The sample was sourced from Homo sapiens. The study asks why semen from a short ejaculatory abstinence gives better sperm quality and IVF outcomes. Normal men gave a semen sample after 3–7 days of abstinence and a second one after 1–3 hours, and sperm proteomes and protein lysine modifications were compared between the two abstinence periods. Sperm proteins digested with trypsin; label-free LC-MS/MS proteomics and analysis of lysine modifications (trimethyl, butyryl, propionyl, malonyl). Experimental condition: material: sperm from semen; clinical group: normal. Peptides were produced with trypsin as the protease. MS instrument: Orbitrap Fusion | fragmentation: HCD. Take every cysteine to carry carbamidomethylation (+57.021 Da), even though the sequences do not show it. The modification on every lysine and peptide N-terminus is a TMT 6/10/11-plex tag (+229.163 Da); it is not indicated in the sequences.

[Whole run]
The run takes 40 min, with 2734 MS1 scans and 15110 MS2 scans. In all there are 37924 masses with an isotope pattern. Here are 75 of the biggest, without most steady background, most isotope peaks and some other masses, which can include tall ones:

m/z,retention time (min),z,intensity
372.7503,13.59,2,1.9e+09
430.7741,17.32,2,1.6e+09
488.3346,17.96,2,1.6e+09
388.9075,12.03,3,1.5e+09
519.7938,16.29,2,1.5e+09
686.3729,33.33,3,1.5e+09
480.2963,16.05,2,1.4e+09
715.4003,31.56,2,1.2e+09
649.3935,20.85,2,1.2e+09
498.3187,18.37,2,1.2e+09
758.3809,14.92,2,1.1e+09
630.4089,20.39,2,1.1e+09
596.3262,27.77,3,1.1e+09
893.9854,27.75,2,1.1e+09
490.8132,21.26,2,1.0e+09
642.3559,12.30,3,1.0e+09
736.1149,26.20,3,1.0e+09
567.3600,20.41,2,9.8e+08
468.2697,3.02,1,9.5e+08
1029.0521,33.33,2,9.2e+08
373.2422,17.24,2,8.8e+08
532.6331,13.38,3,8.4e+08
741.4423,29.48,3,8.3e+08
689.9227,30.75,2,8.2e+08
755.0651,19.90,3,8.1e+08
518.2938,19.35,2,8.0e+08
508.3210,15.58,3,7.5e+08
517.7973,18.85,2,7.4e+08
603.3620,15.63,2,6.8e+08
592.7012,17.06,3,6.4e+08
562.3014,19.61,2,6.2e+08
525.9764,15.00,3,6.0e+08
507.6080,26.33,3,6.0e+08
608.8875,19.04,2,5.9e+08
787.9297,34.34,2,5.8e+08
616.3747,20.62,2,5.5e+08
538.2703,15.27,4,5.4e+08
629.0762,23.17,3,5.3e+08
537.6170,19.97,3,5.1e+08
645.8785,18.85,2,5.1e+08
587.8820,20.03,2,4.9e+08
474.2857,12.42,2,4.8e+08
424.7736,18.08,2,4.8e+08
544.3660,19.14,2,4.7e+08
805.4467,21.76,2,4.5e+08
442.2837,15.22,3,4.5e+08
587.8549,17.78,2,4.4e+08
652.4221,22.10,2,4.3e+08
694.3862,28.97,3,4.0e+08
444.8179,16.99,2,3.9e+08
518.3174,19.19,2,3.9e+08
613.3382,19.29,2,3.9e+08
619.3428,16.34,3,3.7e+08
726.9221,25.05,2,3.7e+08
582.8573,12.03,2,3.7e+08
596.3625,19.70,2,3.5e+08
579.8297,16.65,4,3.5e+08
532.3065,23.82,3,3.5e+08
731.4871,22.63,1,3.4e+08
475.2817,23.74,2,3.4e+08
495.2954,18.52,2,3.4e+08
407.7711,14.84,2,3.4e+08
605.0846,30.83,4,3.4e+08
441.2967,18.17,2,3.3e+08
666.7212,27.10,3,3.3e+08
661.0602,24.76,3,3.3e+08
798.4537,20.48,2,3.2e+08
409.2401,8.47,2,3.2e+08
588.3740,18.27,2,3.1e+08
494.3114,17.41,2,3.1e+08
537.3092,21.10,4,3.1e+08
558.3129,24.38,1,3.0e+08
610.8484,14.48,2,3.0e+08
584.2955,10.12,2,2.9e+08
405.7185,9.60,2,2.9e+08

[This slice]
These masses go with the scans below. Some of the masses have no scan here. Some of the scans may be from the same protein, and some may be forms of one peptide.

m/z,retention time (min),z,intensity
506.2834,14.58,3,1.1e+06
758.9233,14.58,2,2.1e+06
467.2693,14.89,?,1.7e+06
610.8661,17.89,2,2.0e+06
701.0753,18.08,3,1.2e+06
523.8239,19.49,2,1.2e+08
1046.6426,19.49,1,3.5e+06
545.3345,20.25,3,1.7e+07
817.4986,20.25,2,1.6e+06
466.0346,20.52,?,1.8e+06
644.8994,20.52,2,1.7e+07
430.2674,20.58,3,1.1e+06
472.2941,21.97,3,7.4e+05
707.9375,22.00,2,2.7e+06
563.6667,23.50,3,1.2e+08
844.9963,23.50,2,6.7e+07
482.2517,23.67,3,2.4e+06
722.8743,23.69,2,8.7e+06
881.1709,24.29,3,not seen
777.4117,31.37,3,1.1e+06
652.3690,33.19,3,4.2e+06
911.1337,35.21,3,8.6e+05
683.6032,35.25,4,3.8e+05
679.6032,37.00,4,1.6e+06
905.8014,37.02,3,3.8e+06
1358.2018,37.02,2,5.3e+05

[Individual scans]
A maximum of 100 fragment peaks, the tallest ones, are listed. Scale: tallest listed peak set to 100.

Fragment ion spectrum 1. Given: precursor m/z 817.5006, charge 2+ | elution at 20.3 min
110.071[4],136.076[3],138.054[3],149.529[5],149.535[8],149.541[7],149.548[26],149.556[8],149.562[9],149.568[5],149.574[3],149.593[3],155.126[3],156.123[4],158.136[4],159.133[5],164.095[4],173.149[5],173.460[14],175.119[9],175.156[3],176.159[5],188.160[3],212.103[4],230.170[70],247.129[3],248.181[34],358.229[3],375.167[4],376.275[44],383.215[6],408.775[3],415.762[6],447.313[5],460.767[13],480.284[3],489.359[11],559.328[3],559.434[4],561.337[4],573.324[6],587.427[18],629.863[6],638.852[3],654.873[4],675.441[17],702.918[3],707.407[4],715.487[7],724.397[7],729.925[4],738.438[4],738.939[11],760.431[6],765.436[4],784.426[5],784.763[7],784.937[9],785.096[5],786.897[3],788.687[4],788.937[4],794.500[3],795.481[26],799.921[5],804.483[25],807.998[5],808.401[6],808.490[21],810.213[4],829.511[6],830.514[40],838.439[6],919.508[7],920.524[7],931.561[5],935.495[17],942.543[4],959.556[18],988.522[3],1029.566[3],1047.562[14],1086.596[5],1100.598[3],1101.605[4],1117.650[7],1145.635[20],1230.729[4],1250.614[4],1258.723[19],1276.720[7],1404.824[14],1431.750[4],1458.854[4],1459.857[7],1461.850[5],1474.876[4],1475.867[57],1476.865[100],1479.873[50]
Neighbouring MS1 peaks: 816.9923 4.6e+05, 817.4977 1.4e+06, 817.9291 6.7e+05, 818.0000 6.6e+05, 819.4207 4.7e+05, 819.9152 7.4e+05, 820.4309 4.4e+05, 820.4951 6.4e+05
Peptide call: KQDEWIK (99%)
Protein: Ubiquitin carboxyl-terminal hydrolase 14 (USP14, P54578)
Assigned peaks: 376.275 y1 +K, 489.359 y2 +I, 675.441 y3 +W, 804.483 y4 +E, 919.508 y5 +D, 1047.562 y6 +Q, 587.427 b1 +K, 715.487 b2 +Q, 830.514 b3 +D, 959.556 b4 +E, 480.284 b4^2, 1145.635 b5 +W, 573.324 b5^2, 1258.723 b6 +I, 629.863 b6^2, 1029.566 y6-H2O, 559.434 a1, 931.561 a4, 1230.729 a6, 808.490 prec-H2O^2, 230.170 intact tag

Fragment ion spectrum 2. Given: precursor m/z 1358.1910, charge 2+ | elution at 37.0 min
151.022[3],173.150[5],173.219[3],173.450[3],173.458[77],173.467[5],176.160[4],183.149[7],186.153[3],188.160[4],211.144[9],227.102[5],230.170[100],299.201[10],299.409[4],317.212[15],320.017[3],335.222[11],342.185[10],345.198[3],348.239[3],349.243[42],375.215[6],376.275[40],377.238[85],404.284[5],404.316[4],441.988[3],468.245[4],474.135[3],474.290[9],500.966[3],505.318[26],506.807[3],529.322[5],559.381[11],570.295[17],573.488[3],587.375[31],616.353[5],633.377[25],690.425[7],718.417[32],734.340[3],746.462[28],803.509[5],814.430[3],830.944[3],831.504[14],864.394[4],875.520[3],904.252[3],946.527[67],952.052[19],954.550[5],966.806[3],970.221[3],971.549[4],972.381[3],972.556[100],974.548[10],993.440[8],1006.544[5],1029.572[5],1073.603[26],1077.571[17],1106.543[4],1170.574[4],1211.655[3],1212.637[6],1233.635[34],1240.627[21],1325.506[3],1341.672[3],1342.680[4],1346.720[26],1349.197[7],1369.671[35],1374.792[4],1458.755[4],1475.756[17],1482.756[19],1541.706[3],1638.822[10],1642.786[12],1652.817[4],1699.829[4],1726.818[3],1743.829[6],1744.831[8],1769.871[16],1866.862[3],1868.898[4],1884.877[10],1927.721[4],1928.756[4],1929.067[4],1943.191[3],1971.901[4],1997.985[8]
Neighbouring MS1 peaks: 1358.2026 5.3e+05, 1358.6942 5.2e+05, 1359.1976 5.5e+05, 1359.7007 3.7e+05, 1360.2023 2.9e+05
Peptide call: FPLMLDMYELCTPELQEK (99%)
Protein: Ubiquitin carboxyl-terminal hydrolase 14 (USP14, P54578)
Assigned peaks: 376.275 y1 +K, 505.318 y2 +E, 633.377 y3 +Q, 746.462 y4 +L, 972.556 y6 +PE, 1073.603 y7 +T, 1233.635 y8 +C, 1346.720 y9 +L, 1475.756 y10 +E, 1638.822 y11 +Y, 1769.871 y12 +M, 1884.877 y13 +D, 1997.985 y14 +L, 377.238 b1 +F, 474.290 b2 +P, 587.375 b3 +L, 718.417 b4 +M, 831.504 b5 +L, 946.527 b6 +D, 1077.571 b7 +M, 1240.627 b8 +Y, 1369.671 b9 +E, 1482.756 b10 +L, 1642.786 b11 +C, 1743.829 b12 +T, 616.353 y3-NH3, 954.550 y6-H2O, 349.243 a1, 559.381 a3, 690.425 a4, 803.509 a5, 1212.637 a8, 1341.672 a9, 1349.197 prec-H2O^2, 183.149 internal PL-CO, 211.144 internal PL, 227.102 internal PE, 342.185 internal PLM, 468.245 internal PELQ, 570.295 internal PLMLD, 230.170 intact tag, 1342.680 a9 13C, 1744.831 b12 13C

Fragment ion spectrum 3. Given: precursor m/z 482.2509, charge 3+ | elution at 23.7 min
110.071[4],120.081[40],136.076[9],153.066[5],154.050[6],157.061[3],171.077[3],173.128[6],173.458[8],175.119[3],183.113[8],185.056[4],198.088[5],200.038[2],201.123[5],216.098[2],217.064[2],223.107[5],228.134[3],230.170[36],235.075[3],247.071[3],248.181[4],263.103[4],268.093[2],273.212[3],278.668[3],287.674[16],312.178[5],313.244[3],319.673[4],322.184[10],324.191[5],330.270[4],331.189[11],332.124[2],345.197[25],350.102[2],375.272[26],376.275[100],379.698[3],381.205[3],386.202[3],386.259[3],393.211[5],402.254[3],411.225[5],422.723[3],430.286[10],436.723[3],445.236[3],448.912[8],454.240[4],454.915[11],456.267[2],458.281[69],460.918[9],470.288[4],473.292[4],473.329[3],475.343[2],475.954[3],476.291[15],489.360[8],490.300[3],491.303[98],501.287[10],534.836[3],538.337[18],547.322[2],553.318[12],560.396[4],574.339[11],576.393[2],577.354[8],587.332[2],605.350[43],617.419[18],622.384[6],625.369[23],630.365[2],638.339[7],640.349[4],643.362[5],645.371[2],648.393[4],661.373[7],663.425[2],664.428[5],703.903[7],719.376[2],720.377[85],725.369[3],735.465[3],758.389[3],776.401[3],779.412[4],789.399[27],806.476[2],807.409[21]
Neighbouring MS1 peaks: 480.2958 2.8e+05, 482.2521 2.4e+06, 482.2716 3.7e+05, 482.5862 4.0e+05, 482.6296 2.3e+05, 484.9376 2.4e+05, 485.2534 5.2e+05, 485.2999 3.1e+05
Peptide call: DLFDSM[Oxidation]DK (99%)
Protein: Ubiquitin carboxyl-terminal hydrolase 14 (USP14, P54578)
Assigned peaks: 376.275 y1 +K, 491.303 y2 +D, 638.339 y3 +M[Oxidation], 319.673 y3^2, 725.369 y4 +S, 345.197 b1 +D, 458.281 b2 +L, 605.350 b3 +F, 720.377 b4 +D, 807.409 b5 +S, 473.292 y2-H2O, 574.339 y3-CH4SO, 287.674 y3-CH4SO^2, 661.373 y4-CH4SO, 776.401 y5-CH4SO, 789.399 b5-H2O, 430.286 a2, 577.354 a3, 779.412 a5, 460.918 prec-CH4SO^3, 217.064 internal SM[Oxidation]-H2O, 235.075 internal SM[Oxidation], 263.103 internal FD, 350.102 internal DSM[Oxidation], 120.081 F immonium, 230.170 intact tag

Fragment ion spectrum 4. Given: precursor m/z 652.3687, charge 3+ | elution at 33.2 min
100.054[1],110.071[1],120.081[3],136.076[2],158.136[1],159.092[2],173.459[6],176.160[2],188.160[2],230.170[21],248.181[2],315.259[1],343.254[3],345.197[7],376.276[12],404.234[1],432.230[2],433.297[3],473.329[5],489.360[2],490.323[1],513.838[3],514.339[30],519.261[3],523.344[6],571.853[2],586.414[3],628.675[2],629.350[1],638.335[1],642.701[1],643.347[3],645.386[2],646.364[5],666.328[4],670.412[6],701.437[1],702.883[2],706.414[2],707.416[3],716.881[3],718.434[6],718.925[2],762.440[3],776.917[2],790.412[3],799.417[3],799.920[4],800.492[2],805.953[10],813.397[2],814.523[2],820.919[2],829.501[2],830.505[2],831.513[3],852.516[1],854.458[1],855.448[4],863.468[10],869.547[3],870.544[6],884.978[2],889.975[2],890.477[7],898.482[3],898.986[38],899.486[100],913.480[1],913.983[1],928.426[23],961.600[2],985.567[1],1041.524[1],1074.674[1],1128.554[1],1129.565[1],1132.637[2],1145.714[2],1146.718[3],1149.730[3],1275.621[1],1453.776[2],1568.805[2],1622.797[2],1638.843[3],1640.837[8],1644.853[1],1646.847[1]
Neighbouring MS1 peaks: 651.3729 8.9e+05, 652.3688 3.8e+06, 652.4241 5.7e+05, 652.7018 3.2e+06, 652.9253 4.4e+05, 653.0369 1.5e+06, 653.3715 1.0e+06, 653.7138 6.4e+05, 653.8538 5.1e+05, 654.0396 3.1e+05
Peptide call: DSSFFDKFFK (99%)
Protein: Breast carcinoma-amplified sequence 1 (BCAS1, O75363)
Assigned peaks: 376.276 y1 +K, 523.344 y2 +F, 670.412 y3 +F, 514.339 y4^2 +K, 571.853 y5^2 +D, 645.386 y6^2 +F, 718.925 y7^2 +F, 762.440 y8^2 +S, 805.953 y9^2 +S, 345.197 b1 +D, 432.230 b2 +S, 519.261 b3 +S, 666.328 b4 +F, 813.397 b5 +F, 928.426 b6 +D, 643.347 b7^2 +K, 716.881 b8^2 +F, 790.412 b9^2 +F, 404.234 a2, 638.335 a4, 646.364 prec-H2O^3, 120.081 F immonium, 230.170 intact tag

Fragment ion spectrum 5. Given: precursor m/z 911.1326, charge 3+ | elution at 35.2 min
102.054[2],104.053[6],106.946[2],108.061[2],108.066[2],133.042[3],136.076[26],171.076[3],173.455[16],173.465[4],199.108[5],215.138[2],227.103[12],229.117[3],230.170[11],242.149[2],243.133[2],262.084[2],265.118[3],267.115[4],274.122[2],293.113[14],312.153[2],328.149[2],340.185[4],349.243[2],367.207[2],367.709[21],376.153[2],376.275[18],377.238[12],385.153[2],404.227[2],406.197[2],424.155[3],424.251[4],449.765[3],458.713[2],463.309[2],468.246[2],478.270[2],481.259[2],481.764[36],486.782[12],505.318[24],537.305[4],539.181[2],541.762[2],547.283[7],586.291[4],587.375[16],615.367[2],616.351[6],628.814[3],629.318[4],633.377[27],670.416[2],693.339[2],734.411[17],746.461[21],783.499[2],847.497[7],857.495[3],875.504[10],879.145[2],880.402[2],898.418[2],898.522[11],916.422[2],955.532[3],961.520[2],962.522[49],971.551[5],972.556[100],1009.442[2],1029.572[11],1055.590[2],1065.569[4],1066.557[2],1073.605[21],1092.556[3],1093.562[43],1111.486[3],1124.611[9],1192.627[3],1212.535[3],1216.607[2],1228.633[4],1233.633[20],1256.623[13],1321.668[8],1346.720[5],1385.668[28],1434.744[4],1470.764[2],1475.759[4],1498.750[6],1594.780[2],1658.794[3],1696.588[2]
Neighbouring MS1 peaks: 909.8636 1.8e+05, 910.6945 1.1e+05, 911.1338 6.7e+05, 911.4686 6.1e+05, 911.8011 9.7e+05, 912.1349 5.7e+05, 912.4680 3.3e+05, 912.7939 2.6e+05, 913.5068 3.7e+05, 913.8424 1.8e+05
Relative to scan 2, the neutral mass is about 16.01 Da heavier. Recurring here: that scan's y2, y3, y4, y6, y7, y8, y9 and y10. Moved by the same mass: that scan's b4 to 734.411, b5 to 847.497, b6 to 962.522, b7 to 1093.562, b8 to 1256.623.
Peptide call: FPLM[Oxidation]LDMYELCTPELQEK (99%)
Protein: Ubiquitin carboxyl-terminal hydrolase 14 (USP14, P54578)
Assigned peaks: 376.275 y1 +K, 505.318 y2 +E, 633.377 y3 +Q, 746.461 y4 +L, 875.504 y5 +E, 972.556 y6 +P, 486.782 y6^2, 1073.605 y7 +T, 537.305 y7^2, 1233.633 y8 +C, 1346.720 y9 +L, 1475.759 y10 +E, 377.238 b1 +F, 587.375 b3 +PL, 734.411 b4 +M[Oxidation], 847.497 b5 +L, 962.522 b6 +D, 1093.562 b7 +M, 1256.623 b8 +Y, 1385.668 b9 +E, 1498.750 b10 +L, 1658.794 b11 +C, 615.367 y3-H2O, 616.351 y3-NH3, 857.495 y5-H2O, 955.532 y6-NH3, 478.270 y6-NH3^2, 1055.590 y7-H2O, 1216.607 y8-NH3, 670.416 b4-CH4SO, 783.499 b5-CH4SO, 898.522 b6-CH4SO, 1192.627 b8-CH4SO, 1321.668 b9-CH4SO, 1594.780 b11-CH4SO, 349.243 a1, 1065.569 a7, 1228.633 a8, 1470.764 a10, 199.108 internal TP, 215.138 internal EL-CO, 227.103 internal PE, 229.117 internal LD, 242.149 internal LQ, 243.133 internal EL, 262.084 internal CT, 265.118 internal YE-CO, 274.122 internal LC, 293.113 internal YE, 328.149 internal TPE, 340.185 internal PEL, 376.153 internal M[Oxidation]LD, 406.197 internal YEL, 424.155 internal MYE, 468.246 internal PELQ, 539.181 internal DMYE, 586.291 internal PLM[Oxidation]LD, 102.054 E immonium, 104.053 M immonium, 133.042 C(cam) immonium, 136.076 Y immonium, 230.170 intact tag

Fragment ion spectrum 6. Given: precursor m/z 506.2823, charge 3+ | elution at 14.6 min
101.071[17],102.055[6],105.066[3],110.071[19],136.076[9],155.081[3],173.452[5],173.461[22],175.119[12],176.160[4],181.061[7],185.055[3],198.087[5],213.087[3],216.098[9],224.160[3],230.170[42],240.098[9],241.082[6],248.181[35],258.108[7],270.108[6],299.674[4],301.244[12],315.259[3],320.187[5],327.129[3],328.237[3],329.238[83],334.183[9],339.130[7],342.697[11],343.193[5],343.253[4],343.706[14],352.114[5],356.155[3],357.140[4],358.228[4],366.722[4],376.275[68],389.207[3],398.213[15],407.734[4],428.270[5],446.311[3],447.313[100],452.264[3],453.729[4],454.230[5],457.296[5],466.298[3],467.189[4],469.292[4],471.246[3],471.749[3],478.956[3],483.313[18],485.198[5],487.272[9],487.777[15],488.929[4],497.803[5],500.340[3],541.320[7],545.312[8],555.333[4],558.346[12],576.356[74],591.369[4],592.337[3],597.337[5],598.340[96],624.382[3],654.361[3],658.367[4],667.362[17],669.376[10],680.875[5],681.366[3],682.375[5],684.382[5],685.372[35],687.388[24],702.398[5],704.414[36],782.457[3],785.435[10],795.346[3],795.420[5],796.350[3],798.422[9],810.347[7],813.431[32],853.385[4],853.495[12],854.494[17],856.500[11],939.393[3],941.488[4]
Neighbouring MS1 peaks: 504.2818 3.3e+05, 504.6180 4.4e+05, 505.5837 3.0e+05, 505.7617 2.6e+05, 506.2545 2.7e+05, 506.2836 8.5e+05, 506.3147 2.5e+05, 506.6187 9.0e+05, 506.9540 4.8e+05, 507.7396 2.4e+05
Peptide call: VPGDSQQEAK (99%)
Protein: Breast carcinoma-amplified sequence 1 (BCAS1, O75363)
Assigned peaks: 376.275 y1 +K, 447.313 y2 +A, 224.160 y2^2, 576.356 y3 +E, 704.414 y4 +Q, 329.238 b1 +V, 483.313 b3 +PG, 598.340 b4 +D, 685.372 b5 +S, 813.431 b6 +Q, 941.488 b7 +Q, 558.346 y3-H2O, 687.388 y4-NH3, 343.706 y4-H2O^2, 407.734 y5-H2O^2, 667.362 b5-H2O, 795.420 b6-H2O, 301.244 a1, 785.435 a6, 155.081 internal PG, 198.087 internal SQ-H2O, 216.098 internal SQ, 240.098 internal QE-H2O, 258.108 internal QE, 270.108 internal PGD, 357.140 internal PGDS, 485.198 internal PGDSQ, 101.071 Q immonium, 102.055 E immonium, 230.170 intact tag

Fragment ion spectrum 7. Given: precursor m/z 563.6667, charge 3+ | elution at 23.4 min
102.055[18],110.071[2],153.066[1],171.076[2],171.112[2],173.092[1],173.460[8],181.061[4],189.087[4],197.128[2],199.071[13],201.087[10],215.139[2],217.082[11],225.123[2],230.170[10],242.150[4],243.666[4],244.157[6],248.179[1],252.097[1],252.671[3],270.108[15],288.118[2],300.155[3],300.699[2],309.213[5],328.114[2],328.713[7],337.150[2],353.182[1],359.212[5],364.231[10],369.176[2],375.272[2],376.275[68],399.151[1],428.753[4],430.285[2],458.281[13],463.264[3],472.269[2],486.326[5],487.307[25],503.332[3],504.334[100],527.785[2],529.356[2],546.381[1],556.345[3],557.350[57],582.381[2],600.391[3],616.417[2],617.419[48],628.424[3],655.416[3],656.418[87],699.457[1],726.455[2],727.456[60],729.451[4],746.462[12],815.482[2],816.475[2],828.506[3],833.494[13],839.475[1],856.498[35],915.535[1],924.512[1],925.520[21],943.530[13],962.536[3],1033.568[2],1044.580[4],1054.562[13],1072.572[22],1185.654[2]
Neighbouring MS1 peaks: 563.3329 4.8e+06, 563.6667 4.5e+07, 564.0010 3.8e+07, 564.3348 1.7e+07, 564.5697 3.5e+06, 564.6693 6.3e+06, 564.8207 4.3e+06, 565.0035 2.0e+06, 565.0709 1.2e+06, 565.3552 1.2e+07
Peptide call: EVVVAESELQK (99%)
Protein: Protein DPCD (DPCD, Q9BVM2)
Assigned peaks: 376.275 y1 +K, 504.334 y2 +Q, 252.671 y2^2, 617.419 y3 +L, 309.213 y3^2, 746.462 y4 +E, 833.494 y5 +S, 962.536 y6 +E, 1033.568 y7 +A, 359.212 b1 +E, 458.281 b2 +V, 557.350 b3 +V, 656.418 b4 +V, 727.456 b5 +A, 856.498 b6 +E, 943.530 b7 +S, 1072.572 b8 +E, 1185.654 b9 +L, 486.326 y2-H2O, 487.307 y2-NH3, 244.157 y2-NH3^2, 600.391 y3-NH3, 300.699 y3-NH3^2, 815.482 y5-H2O, 925.520 b7-H2O, 1054.562 b8-H2O, 430.285 a2, 529.356 a3, 628.424 a4, 699.457 a5, 828.506 a6, 915.535 a7, 1044.580 a8, 171.112 internal VA, 173.092 internal AE-CO, 189.087 internal ES-CO, 199.071 internal ES-H2O, 201.087 internal AE, 217.082 internal ES, 242.150 internal LQ, 270.108 internal AES-H2O, 288.118 internal AES, 300.155 internal VAE, 102.055 E immonium, 230.170 intact tag

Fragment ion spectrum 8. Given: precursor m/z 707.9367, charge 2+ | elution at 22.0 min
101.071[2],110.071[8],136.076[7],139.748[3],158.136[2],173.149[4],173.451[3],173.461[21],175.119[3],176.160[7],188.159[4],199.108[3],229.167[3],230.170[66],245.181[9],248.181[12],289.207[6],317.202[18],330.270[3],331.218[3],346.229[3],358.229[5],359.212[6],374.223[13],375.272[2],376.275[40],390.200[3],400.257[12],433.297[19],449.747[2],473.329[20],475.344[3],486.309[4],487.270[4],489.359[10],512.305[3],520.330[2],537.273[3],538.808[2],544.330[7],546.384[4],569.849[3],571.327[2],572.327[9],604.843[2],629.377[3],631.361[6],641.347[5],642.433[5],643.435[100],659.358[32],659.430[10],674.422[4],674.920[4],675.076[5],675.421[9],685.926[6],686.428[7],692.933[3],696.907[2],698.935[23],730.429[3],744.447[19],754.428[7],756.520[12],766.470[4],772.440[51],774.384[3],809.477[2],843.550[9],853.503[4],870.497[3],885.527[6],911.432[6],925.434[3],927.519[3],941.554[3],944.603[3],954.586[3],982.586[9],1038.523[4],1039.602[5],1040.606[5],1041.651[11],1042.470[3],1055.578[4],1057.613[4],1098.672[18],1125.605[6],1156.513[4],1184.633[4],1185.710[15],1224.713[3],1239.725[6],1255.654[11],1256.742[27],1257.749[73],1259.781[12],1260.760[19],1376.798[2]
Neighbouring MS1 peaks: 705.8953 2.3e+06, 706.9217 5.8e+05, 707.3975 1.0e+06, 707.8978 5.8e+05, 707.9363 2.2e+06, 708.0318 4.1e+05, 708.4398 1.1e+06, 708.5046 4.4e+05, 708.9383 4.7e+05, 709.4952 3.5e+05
Peptide call: SGPTSLPLGK (99%)
Protein: Breast carcinoma-amplified sequence 1 (BCAS1, O75363)
Assigned peaks: 376.275 y1 +K, 433.297 y2 +G, 546.384 y3 +L, 643.435 y4 +P, 756.520 y5 +L, 843.550 y6 +S, 944.603 y7 +T, 1041.651 y8 +P, 1098.672 y9 +G, 317.202 b1 +S, 374.223 b2 +G, 572.327 b4 +PT, 659.358 b5 +S, 772.440 b6 +L, 982.586 b8 +PL, 1039.602 b9 +G, 641.347 b5-H2O, 754.428 b6-H2O, 289.207 a1, 346.229 a2, 544.330 a4, 631.361 a5, 744.447 a6, 954.586 a8, 698.935 prec-H2O^2, 199.108 internal PT, 230.170 intact tag, 1040.606 b9 13C

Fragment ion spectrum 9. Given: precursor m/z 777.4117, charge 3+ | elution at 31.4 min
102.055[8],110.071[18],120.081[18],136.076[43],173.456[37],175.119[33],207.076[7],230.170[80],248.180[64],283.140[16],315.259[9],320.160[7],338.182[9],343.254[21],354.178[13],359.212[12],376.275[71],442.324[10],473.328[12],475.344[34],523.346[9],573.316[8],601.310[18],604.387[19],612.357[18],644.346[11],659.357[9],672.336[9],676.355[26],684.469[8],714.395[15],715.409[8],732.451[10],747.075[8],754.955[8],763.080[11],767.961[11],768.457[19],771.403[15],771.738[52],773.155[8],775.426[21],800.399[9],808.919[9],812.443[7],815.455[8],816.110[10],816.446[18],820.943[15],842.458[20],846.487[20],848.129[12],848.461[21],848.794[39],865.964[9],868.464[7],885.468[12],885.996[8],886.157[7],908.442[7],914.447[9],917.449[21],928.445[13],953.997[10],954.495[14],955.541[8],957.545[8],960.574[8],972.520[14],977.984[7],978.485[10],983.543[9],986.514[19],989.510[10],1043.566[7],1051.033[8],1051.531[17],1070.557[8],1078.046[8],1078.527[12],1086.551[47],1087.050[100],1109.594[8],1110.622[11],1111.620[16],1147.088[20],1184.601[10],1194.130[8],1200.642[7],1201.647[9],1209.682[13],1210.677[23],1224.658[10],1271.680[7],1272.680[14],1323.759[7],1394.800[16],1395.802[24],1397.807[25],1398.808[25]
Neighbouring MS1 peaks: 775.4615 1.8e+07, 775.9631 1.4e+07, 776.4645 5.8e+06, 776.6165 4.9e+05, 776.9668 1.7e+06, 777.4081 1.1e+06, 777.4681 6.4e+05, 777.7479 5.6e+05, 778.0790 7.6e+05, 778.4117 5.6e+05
Peptide call: not identified

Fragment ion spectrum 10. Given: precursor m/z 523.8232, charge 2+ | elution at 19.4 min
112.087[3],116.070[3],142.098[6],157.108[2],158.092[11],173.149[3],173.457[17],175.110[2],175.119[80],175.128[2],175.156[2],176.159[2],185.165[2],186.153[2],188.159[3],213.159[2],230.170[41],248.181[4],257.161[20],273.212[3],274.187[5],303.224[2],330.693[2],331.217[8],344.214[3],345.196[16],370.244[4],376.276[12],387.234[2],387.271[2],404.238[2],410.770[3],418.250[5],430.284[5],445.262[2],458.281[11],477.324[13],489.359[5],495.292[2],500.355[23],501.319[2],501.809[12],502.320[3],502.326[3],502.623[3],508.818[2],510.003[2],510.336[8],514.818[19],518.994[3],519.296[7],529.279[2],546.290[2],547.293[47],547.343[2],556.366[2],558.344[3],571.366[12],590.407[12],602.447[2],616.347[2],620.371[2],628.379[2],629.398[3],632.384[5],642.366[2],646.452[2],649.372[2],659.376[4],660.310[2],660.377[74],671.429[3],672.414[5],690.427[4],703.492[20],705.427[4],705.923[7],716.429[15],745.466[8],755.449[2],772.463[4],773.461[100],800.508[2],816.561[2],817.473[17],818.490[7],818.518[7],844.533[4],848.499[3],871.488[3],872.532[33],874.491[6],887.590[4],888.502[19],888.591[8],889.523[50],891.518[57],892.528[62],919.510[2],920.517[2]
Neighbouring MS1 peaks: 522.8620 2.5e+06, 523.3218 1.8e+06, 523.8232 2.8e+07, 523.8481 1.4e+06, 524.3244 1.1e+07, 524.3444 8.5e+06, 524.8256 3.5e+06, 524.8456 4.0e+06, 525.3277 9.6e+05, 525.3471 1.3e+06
Peptide call: TSELLVR (99%)
Protein: Protein DPCD (DPCD, Q9BVM2)
Assigned peaks: 175.119 y1 +R, 274.187 y2 +V, 387.271 y3 +L, 500.355 y4 +L, 629.398 y5 +E, 716.429 y6 +S, 331.217 b1 +T, 418.250 b2 +S, 547.293 b3 +E, 660.377 b4 +L, 773.461 b5 +L, 872.532 b6 +V, 157.108 y1-H2O, 158.092 y1-NH3, 257.161 y2-NH3, 370.244 y3-NH3, 529.279 b3-H2O, 642.366 b4-H2O, 755.449 b5-H2O, 303.224 a1, 519.296 a3, 632.384 a4, 745.466 a5, 844.533 a6, 514.818 prec-H2O^2, 185.165 internal LV-CO, 213.159 internal LV, 112.087 R-NH3 immonium, 230.170 intact tag

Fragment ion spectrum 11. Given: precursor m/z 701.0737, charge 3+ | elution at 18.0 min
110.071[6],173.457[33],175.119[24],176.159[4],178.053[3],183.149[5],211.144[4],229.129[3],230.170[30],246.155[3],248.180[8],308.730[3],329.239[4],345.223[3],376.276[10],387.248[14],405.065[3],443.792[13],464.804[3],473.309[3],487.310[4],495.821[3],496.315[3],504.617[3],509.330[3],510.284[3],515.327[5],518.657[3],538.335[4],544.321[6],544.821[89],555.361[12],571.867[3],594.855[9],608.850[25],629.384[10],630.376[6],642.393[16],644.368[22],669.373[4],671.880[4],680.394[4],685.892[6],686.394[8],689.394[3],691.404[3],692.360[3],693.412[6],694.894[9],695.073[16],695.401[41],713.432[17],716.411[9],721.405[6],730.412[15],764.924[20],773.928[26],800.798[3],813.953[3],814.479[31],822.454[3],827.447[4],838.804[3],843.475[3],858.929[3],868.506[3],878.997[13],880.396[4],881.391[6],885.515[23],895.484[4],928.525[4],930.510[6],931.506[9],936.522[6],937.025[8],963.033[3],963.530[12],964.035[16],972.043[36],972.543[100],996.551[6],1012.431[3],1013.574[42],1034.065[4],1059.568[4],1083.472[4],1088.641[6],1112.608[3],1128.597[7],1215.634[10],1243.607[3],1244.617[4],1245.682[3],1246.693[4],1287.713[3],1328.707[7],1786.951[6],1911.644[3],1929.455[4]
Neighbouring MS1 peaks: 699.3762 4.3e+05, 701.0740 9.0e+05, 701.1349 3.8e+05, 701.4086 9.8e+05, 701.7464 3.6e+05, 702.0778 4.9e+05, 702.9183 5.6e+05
Peptide call: GKELSDQATASPIVAR (99%)
Protein: WD repeat-containing protein 44 (WDR44, Q5JSH3)
Assigned peaks: 175.119 y1 +R, 246.155 y2 +A, 345.223 y3 +V, 555.361 y5 +PI, 642.393 y6 +S, 713.432 y7 +A, 814.479 y8 +T, 885.515 y9 +A, 1013.574 y10 +Q, 1128.597 y11 +D, 1215.634 y12 +S, 1328.707 y13 +L, 387.248 b3^2 +GKE, 443.792 b4^2 +L, 487.310 b5^2 +S, 1088.641 b6 +D, 544.821 b6^2, 608.850 b7^2 +Q, 644.368 b8^2 +A, 694.894 b9^2 +T, 730.412 b10^2 +A, 773.928 b11^2 +S, 822.454 b12^2 +P, 878.997 b13^2 +I, 928.525 b14^2 +V, 229.129 y2-NH3, 538.335 y5-NH3, 996.551 y10-NH3, 685.892 b9-H2O^2, 721.405 b10-H2O^2, 764.924 b11-H2O^2, 695.073 prec-H2O^3, 695.401 prec-NH3^3, 183.149 internal PI-CO, 211.144 internal PI, 230.170 intact tag, 686.394 b9-H2O^2 13C

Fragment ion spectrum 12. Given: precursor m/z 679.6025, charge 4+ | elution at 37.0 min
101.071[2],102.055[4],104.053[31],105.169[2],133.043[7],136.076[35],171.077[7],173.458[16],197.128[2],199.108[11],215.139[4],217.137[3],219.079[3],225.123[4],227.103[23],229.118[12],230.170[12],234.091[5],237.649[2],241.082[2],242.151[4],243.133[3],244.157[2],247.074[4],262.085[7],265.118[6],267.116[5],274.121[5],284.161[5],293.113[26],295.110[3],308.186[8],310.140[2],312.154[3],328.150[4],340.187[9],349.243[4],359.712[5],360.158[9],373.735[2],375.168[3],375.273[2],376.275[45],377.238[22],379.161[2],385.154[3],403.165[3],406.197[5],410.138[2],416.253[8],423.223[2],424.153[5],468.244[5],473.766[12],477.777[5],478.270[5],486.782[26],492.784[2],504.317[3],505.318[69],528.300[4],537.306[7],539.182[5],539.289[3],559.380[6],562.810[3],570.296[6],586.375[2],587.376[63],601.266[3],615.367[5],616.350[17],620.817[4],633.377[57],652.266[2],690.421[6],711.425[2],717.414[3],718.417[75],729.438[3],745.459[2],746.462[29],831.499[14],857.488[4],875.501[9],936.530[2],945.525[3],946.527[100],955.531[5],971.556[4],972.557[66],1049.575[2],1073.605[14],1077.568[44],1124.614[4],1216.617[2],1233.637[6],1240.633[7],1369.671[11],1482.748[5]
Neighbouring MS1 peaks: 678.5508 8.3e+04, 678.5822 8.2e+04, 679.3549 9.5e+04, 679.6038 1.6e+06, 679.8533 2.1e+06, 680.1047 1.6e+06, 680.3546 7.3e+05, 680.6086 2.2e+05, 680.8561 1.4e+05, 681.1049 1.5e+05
The same neutral mass as scan 2, at another charge and at about the same time. Recurring here: scan 2's b10, y1, y2, y3, y4, y6, y7 and y8.
Peptide call: FPLMLDMYELCTPELQEK (99%)
Protein: Ubiquitin carboxyl-terminal hydrolase 14 (USP14, P54578)
Assigned peaks: 376.275 y1 +K, 505.318 y2 +E, 633.377 y3 +Q, 746.462 y4 +L, 373.735 y4^2, 875.501 y5 +E, 972.557 y6 +P, 486.782 y6^2, 1073.605 y7 +T, 537.306 y7^2, 1233.637 y8 +C, 377.238 b1 +F, 587.376 b3 +PL, 718.417 b4 +M, 831.499 b5 +L, 946.527 b6 +D, 1077.568 b7 +M, 1240.633 b8 +Y, 1369.671 b9 +E, 1482.748 b10 +L, 244.157 y2-H2O^2, 615.367 y3-H2O, 616.350 y3-NH3, 308.186 y3-H2O^2, 729.438 y4-NH3, 857.488 y5-H2O, 955.531 y6-NH3, 477.777 y6-H2O^2, 478.270 y6-NH3^2, 528.300 y7-H2O^2, 1216.617 y8-NH3, 349.243 a1, 559.380 a3, 690.421 a4, 1049.575 a7, 199.108 internal TP, 215.139 internal EL-CO, 219.079 internal DM-CO, 225.123 internal EL-H2O, 227.103 internal PE, 229.118 internal LD, 234.091 internal CT-CO, 242.151 internal LQ, 243.133 internal EL, 247.074 internal DM, 262.085 internal CT, 265.118 internal YE-CO, 267.116 internal MY-CO, 274.121 internal LC, 293.113 internal YE, 295.110 internal MY, 310.140 internal TPE-H2O, 328.150 internal TPE, 340.187 internal PEL, 360.158 internal MLD, 375.168 internal LCT, 385.154 internal ELC-H2O, 403.165 internal ELC, 406.197 internal YEL, 410.138 internal DMY, 424.153 internal MYE, 468.244 internal PELQ, 539.182 internal DMYE, 570.296 internal PLMLD, 101.071 Q immonium, 102.055 E immonium, 104.053 M immonium, 133.043 C(cam) immonium, 136.076 Y immonium, 230.170 intact tag

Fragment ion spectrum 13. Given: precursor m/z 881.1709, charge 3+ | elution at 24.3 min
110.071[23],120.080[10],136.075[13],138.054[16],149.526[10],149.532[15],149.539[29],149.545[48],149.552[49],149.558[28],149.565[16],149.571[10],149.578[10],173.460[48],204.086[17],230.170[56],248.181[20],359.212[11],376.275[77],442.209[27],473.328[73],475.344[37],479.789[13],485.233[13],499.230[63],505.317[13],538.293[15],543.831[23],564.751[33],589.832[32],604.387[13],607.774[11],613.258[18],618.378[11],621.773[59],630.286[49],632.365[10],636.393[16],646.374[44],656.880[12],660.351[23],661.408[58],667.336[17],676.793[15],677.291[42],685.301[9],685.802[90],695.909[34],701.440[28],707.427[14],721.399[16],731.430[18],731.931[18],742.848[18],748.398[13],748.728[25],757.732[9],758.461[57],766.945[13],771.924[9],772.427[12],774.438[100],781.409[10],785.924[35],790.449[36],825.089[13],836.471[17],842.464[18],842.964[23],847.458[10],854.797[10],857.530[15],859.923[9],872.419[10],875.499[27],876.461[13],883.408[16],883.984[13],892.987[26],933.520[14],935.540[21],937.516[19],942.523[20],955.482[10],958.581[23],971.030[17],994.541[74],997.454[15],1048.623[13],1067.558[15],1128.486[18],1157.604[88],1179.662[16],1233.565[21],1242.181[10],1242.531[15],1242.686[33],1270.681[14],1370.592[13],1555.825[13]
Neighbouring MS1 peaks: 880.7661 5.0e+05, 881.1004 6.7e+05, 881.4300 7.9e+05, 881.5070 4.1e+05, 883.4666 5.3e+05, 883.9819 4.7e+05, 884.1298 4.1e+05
Peptide call: EAGELKPEEEITVGPVQ[Deamidated]K (99%)
Protein: Coatomer subunit beta (COPB1, P53618)
Assigned peaks: 376.275 y1 +K, 505.317 y2 +Q[Deamidated], 604.387 y3 +V, 701.440 y4 +P, 758.461 y5 +G, 857.530 y6 +V, 958.581 y7 +T, 479.789 y7^2, 359.212 b1 +E, 543.831 b6^2, 656.880 b8^2 +PE, 721.399 b9^2 +E, 785.924 b10^2 +E, 842.464 b11^2 +I, 892.987 b12^2 +T, 942.523 b13^2 +V, 971.030 b14^2 +G, 883.984 b12-H2O^2, 933.520 b13-H2O^2, 875.499 prec-NH3^3, 230.170 intact tag, 842.964 b11^2 13C

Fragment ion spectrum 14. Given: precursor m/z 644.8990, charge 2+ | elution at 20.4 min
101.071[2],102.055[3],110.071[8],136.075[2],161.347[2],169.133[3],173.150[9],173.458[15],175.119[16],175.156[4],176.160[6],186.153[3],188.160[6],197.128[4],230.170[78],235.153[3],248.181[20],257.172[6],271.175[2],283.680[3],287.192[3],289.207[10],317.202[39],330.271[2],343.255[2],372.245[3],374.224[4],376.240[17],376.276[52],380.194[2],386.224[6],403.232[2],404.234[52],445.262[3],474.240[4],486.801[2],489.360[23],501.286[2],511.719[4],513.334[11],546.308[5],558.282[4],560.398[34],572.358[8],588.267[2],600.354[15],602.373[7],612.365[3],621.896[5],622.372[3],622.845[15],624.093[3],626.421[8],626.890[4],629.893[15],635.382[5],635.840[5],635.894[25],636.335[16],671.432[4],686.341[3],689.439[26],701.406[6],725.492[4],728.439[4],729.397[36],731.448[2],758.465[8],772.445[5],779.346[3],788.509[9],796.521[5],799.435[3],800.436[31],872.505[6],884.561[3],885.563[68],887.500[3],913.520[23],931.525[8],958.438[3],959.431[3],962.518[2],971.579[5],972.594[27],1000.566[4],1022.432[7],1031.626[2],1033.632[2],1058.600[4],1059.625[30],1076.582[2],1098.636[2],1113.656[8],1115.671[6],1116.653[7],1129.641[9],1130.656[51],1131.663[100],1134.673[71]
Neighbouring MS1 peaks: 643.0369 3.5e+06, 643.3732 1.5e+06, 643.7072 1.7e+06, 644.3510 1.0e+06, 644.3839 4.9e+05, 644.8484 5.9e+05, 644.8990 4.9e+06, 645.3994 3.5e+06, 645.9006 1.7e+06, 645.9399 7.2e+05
Peptide call: SSPVEALK (99%)
Protein: Anamorsin (CIAPIN1, Q6FI81)
Assigned peaks: 376.276 y1 +K, 489.360 y2 +L, 560.398 y3 +A, 689.439 y4 +E, 788.509 y5 +V, 885.563 y6 +P, 972.594 y7 +S, 486.801 y7^2, 317.202 b1 +S, 404.234 b2 +S, 501.286 b3 +P, 600.354 b4 +V, 729.397 b5 +E, 800.436 b6 +A, 913.520 b7 +L, 671.432 y4-H2O, 386.224 b2-H2O, 289.207 a1, 376.240 a2, 572.358 a4, 701.406 a5, 772.445 a6, 635.894 prec-H2O^2, 169.133 internal PV-CO, 197.128 internal PV, 102.055 E immonium, 230.170 intact tag

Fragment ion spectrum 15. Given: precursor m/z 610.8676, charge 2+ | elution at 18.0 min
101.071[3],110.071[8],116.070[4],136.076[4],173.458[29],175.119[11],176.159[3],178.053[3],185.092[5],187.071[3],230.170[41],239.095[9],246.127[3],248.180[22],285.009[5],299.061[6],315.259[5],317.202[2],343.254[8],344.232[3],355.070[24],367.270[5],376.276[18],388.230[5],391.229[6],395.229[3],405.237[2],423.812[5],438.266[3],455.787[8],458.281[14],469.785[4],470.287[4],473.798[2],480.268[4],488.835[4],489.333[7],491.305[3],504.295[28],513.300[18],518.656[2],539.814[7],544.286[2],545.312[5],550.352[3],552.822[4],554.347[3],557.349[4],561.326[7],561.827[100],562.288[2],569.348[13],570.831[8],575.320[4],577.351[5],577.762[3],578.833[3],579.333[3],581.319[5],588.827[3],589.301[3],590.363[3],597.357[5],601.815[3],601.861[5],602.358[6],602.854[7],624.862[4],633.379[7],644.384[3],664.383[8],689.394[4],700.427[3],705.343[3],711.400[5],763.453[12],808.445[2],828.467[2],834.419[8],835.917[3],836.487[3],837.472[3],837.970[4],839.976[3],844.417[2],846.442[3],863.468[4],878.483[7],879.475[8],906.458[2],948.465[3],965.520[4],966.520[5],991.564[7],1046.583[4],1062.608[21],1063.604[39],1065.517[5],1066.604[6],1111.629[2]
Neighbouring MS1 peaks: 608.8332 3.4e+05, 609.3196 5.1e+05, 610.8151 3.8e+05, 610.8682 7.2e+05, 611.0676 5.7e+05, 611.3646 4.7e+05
Peptide call: LDVSSNK (90%)
Protein: Breast carcinoma-amplified sequence 1 (BCAS1, O75363)
Assigned peaks: 376.276 y1 +K, 577.351 y3 +SN, 664.383 y4 +S, 763.453 y5 +V, 878.483 y6 +D, 343.254 b1 +L, 458.281 b2 +D, 557.349 b3 +V, 644.384 b4 +S, 315.259 a1, 601.861 prec-H2O^2, 602.358 prec-NH3^2, 230.170 intact tag

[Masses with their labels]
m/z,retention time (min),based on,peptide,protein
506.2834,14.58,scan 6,VPGDSQQEAK,BCAS1
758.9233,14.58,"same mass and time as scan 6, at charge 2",VPGDSQQEAK,BCAS1
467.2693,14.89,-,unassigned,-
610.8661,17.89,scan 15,LDVSSNK,BCAS1
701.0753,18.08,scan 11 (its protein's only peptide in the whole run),GKELSDQATASPIVAR,WDR44 (rests on one peptide)
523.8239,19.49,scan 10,TSELLVR,DPCD
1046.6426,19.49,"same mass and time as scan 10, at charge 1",TSELLVR,DPCD
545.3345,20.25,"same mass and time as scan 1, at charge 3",KQDEWIK,USP14
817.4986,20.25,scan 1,KQDEWIK,USP14
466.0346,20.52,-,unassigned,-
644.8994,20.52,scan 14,SSPVEALK,CIAPIN1
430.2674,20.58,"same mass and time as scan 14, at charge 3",SSPVEALK,CIAPIN1
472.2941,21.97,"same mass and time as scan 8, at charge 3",SGPTSLPLGK,BCAS1
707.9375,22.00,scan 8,SGPTSLPLGK,BCAS1
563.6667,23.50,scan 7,EVVVAESELQK,DPCD
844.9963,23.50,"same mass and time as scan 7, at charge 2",EVVVAESELQK,DPCD
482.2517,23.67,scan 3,DLFDSM[Oxidation]DK,USP14
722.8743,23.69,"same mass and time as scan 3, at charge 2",DLFDSM[Oxidation]DK,USP14
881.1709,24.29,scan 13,EAGELKPEEEITVGPVQ[Deamidated]K,COPB1
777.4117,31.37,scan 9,unassigned,-
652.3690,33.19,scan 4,DSSFFDKFFK,BCAS1
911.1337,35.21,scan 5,FPLM[Oxidation]LDMYELCTPELQEK,USP14
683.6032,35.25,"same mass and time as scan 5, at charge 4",FPLM[Oxidation]LDMYELCTPELQEK,USP14
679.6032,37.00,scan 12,FPLMLDMYELCTPELQEK,USP14
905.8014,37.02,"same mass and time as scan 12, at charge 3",FPLMLDMYELCTPELQEK,USP14
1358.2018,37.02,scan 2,FPLMLDMYELCTPELQEK,USP14

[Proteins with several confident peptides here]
- Scans 1, 2, 3, 5 and 12: 3 peptides of Ubiquitin carboxyl-terminal hydrolase 14 (USP14, P54578). These scans cover residues 158-165, 349-366 and 443-449 of its 494 residues.
- Scans 4, 6, 8 and 15: 4 peptides of Breast carcinoma-amplified sequence 1 (BCAS1, O75363). These scans cover residues 121-127, 190-199, 207-216 and 366-375 of its 584 residues.
- Scans 7 and 10: 2 peptides of Protein DPCD (DPCD, Q9BVM2). These scans cover residues 44-50 and 175-185 of its 203 residues.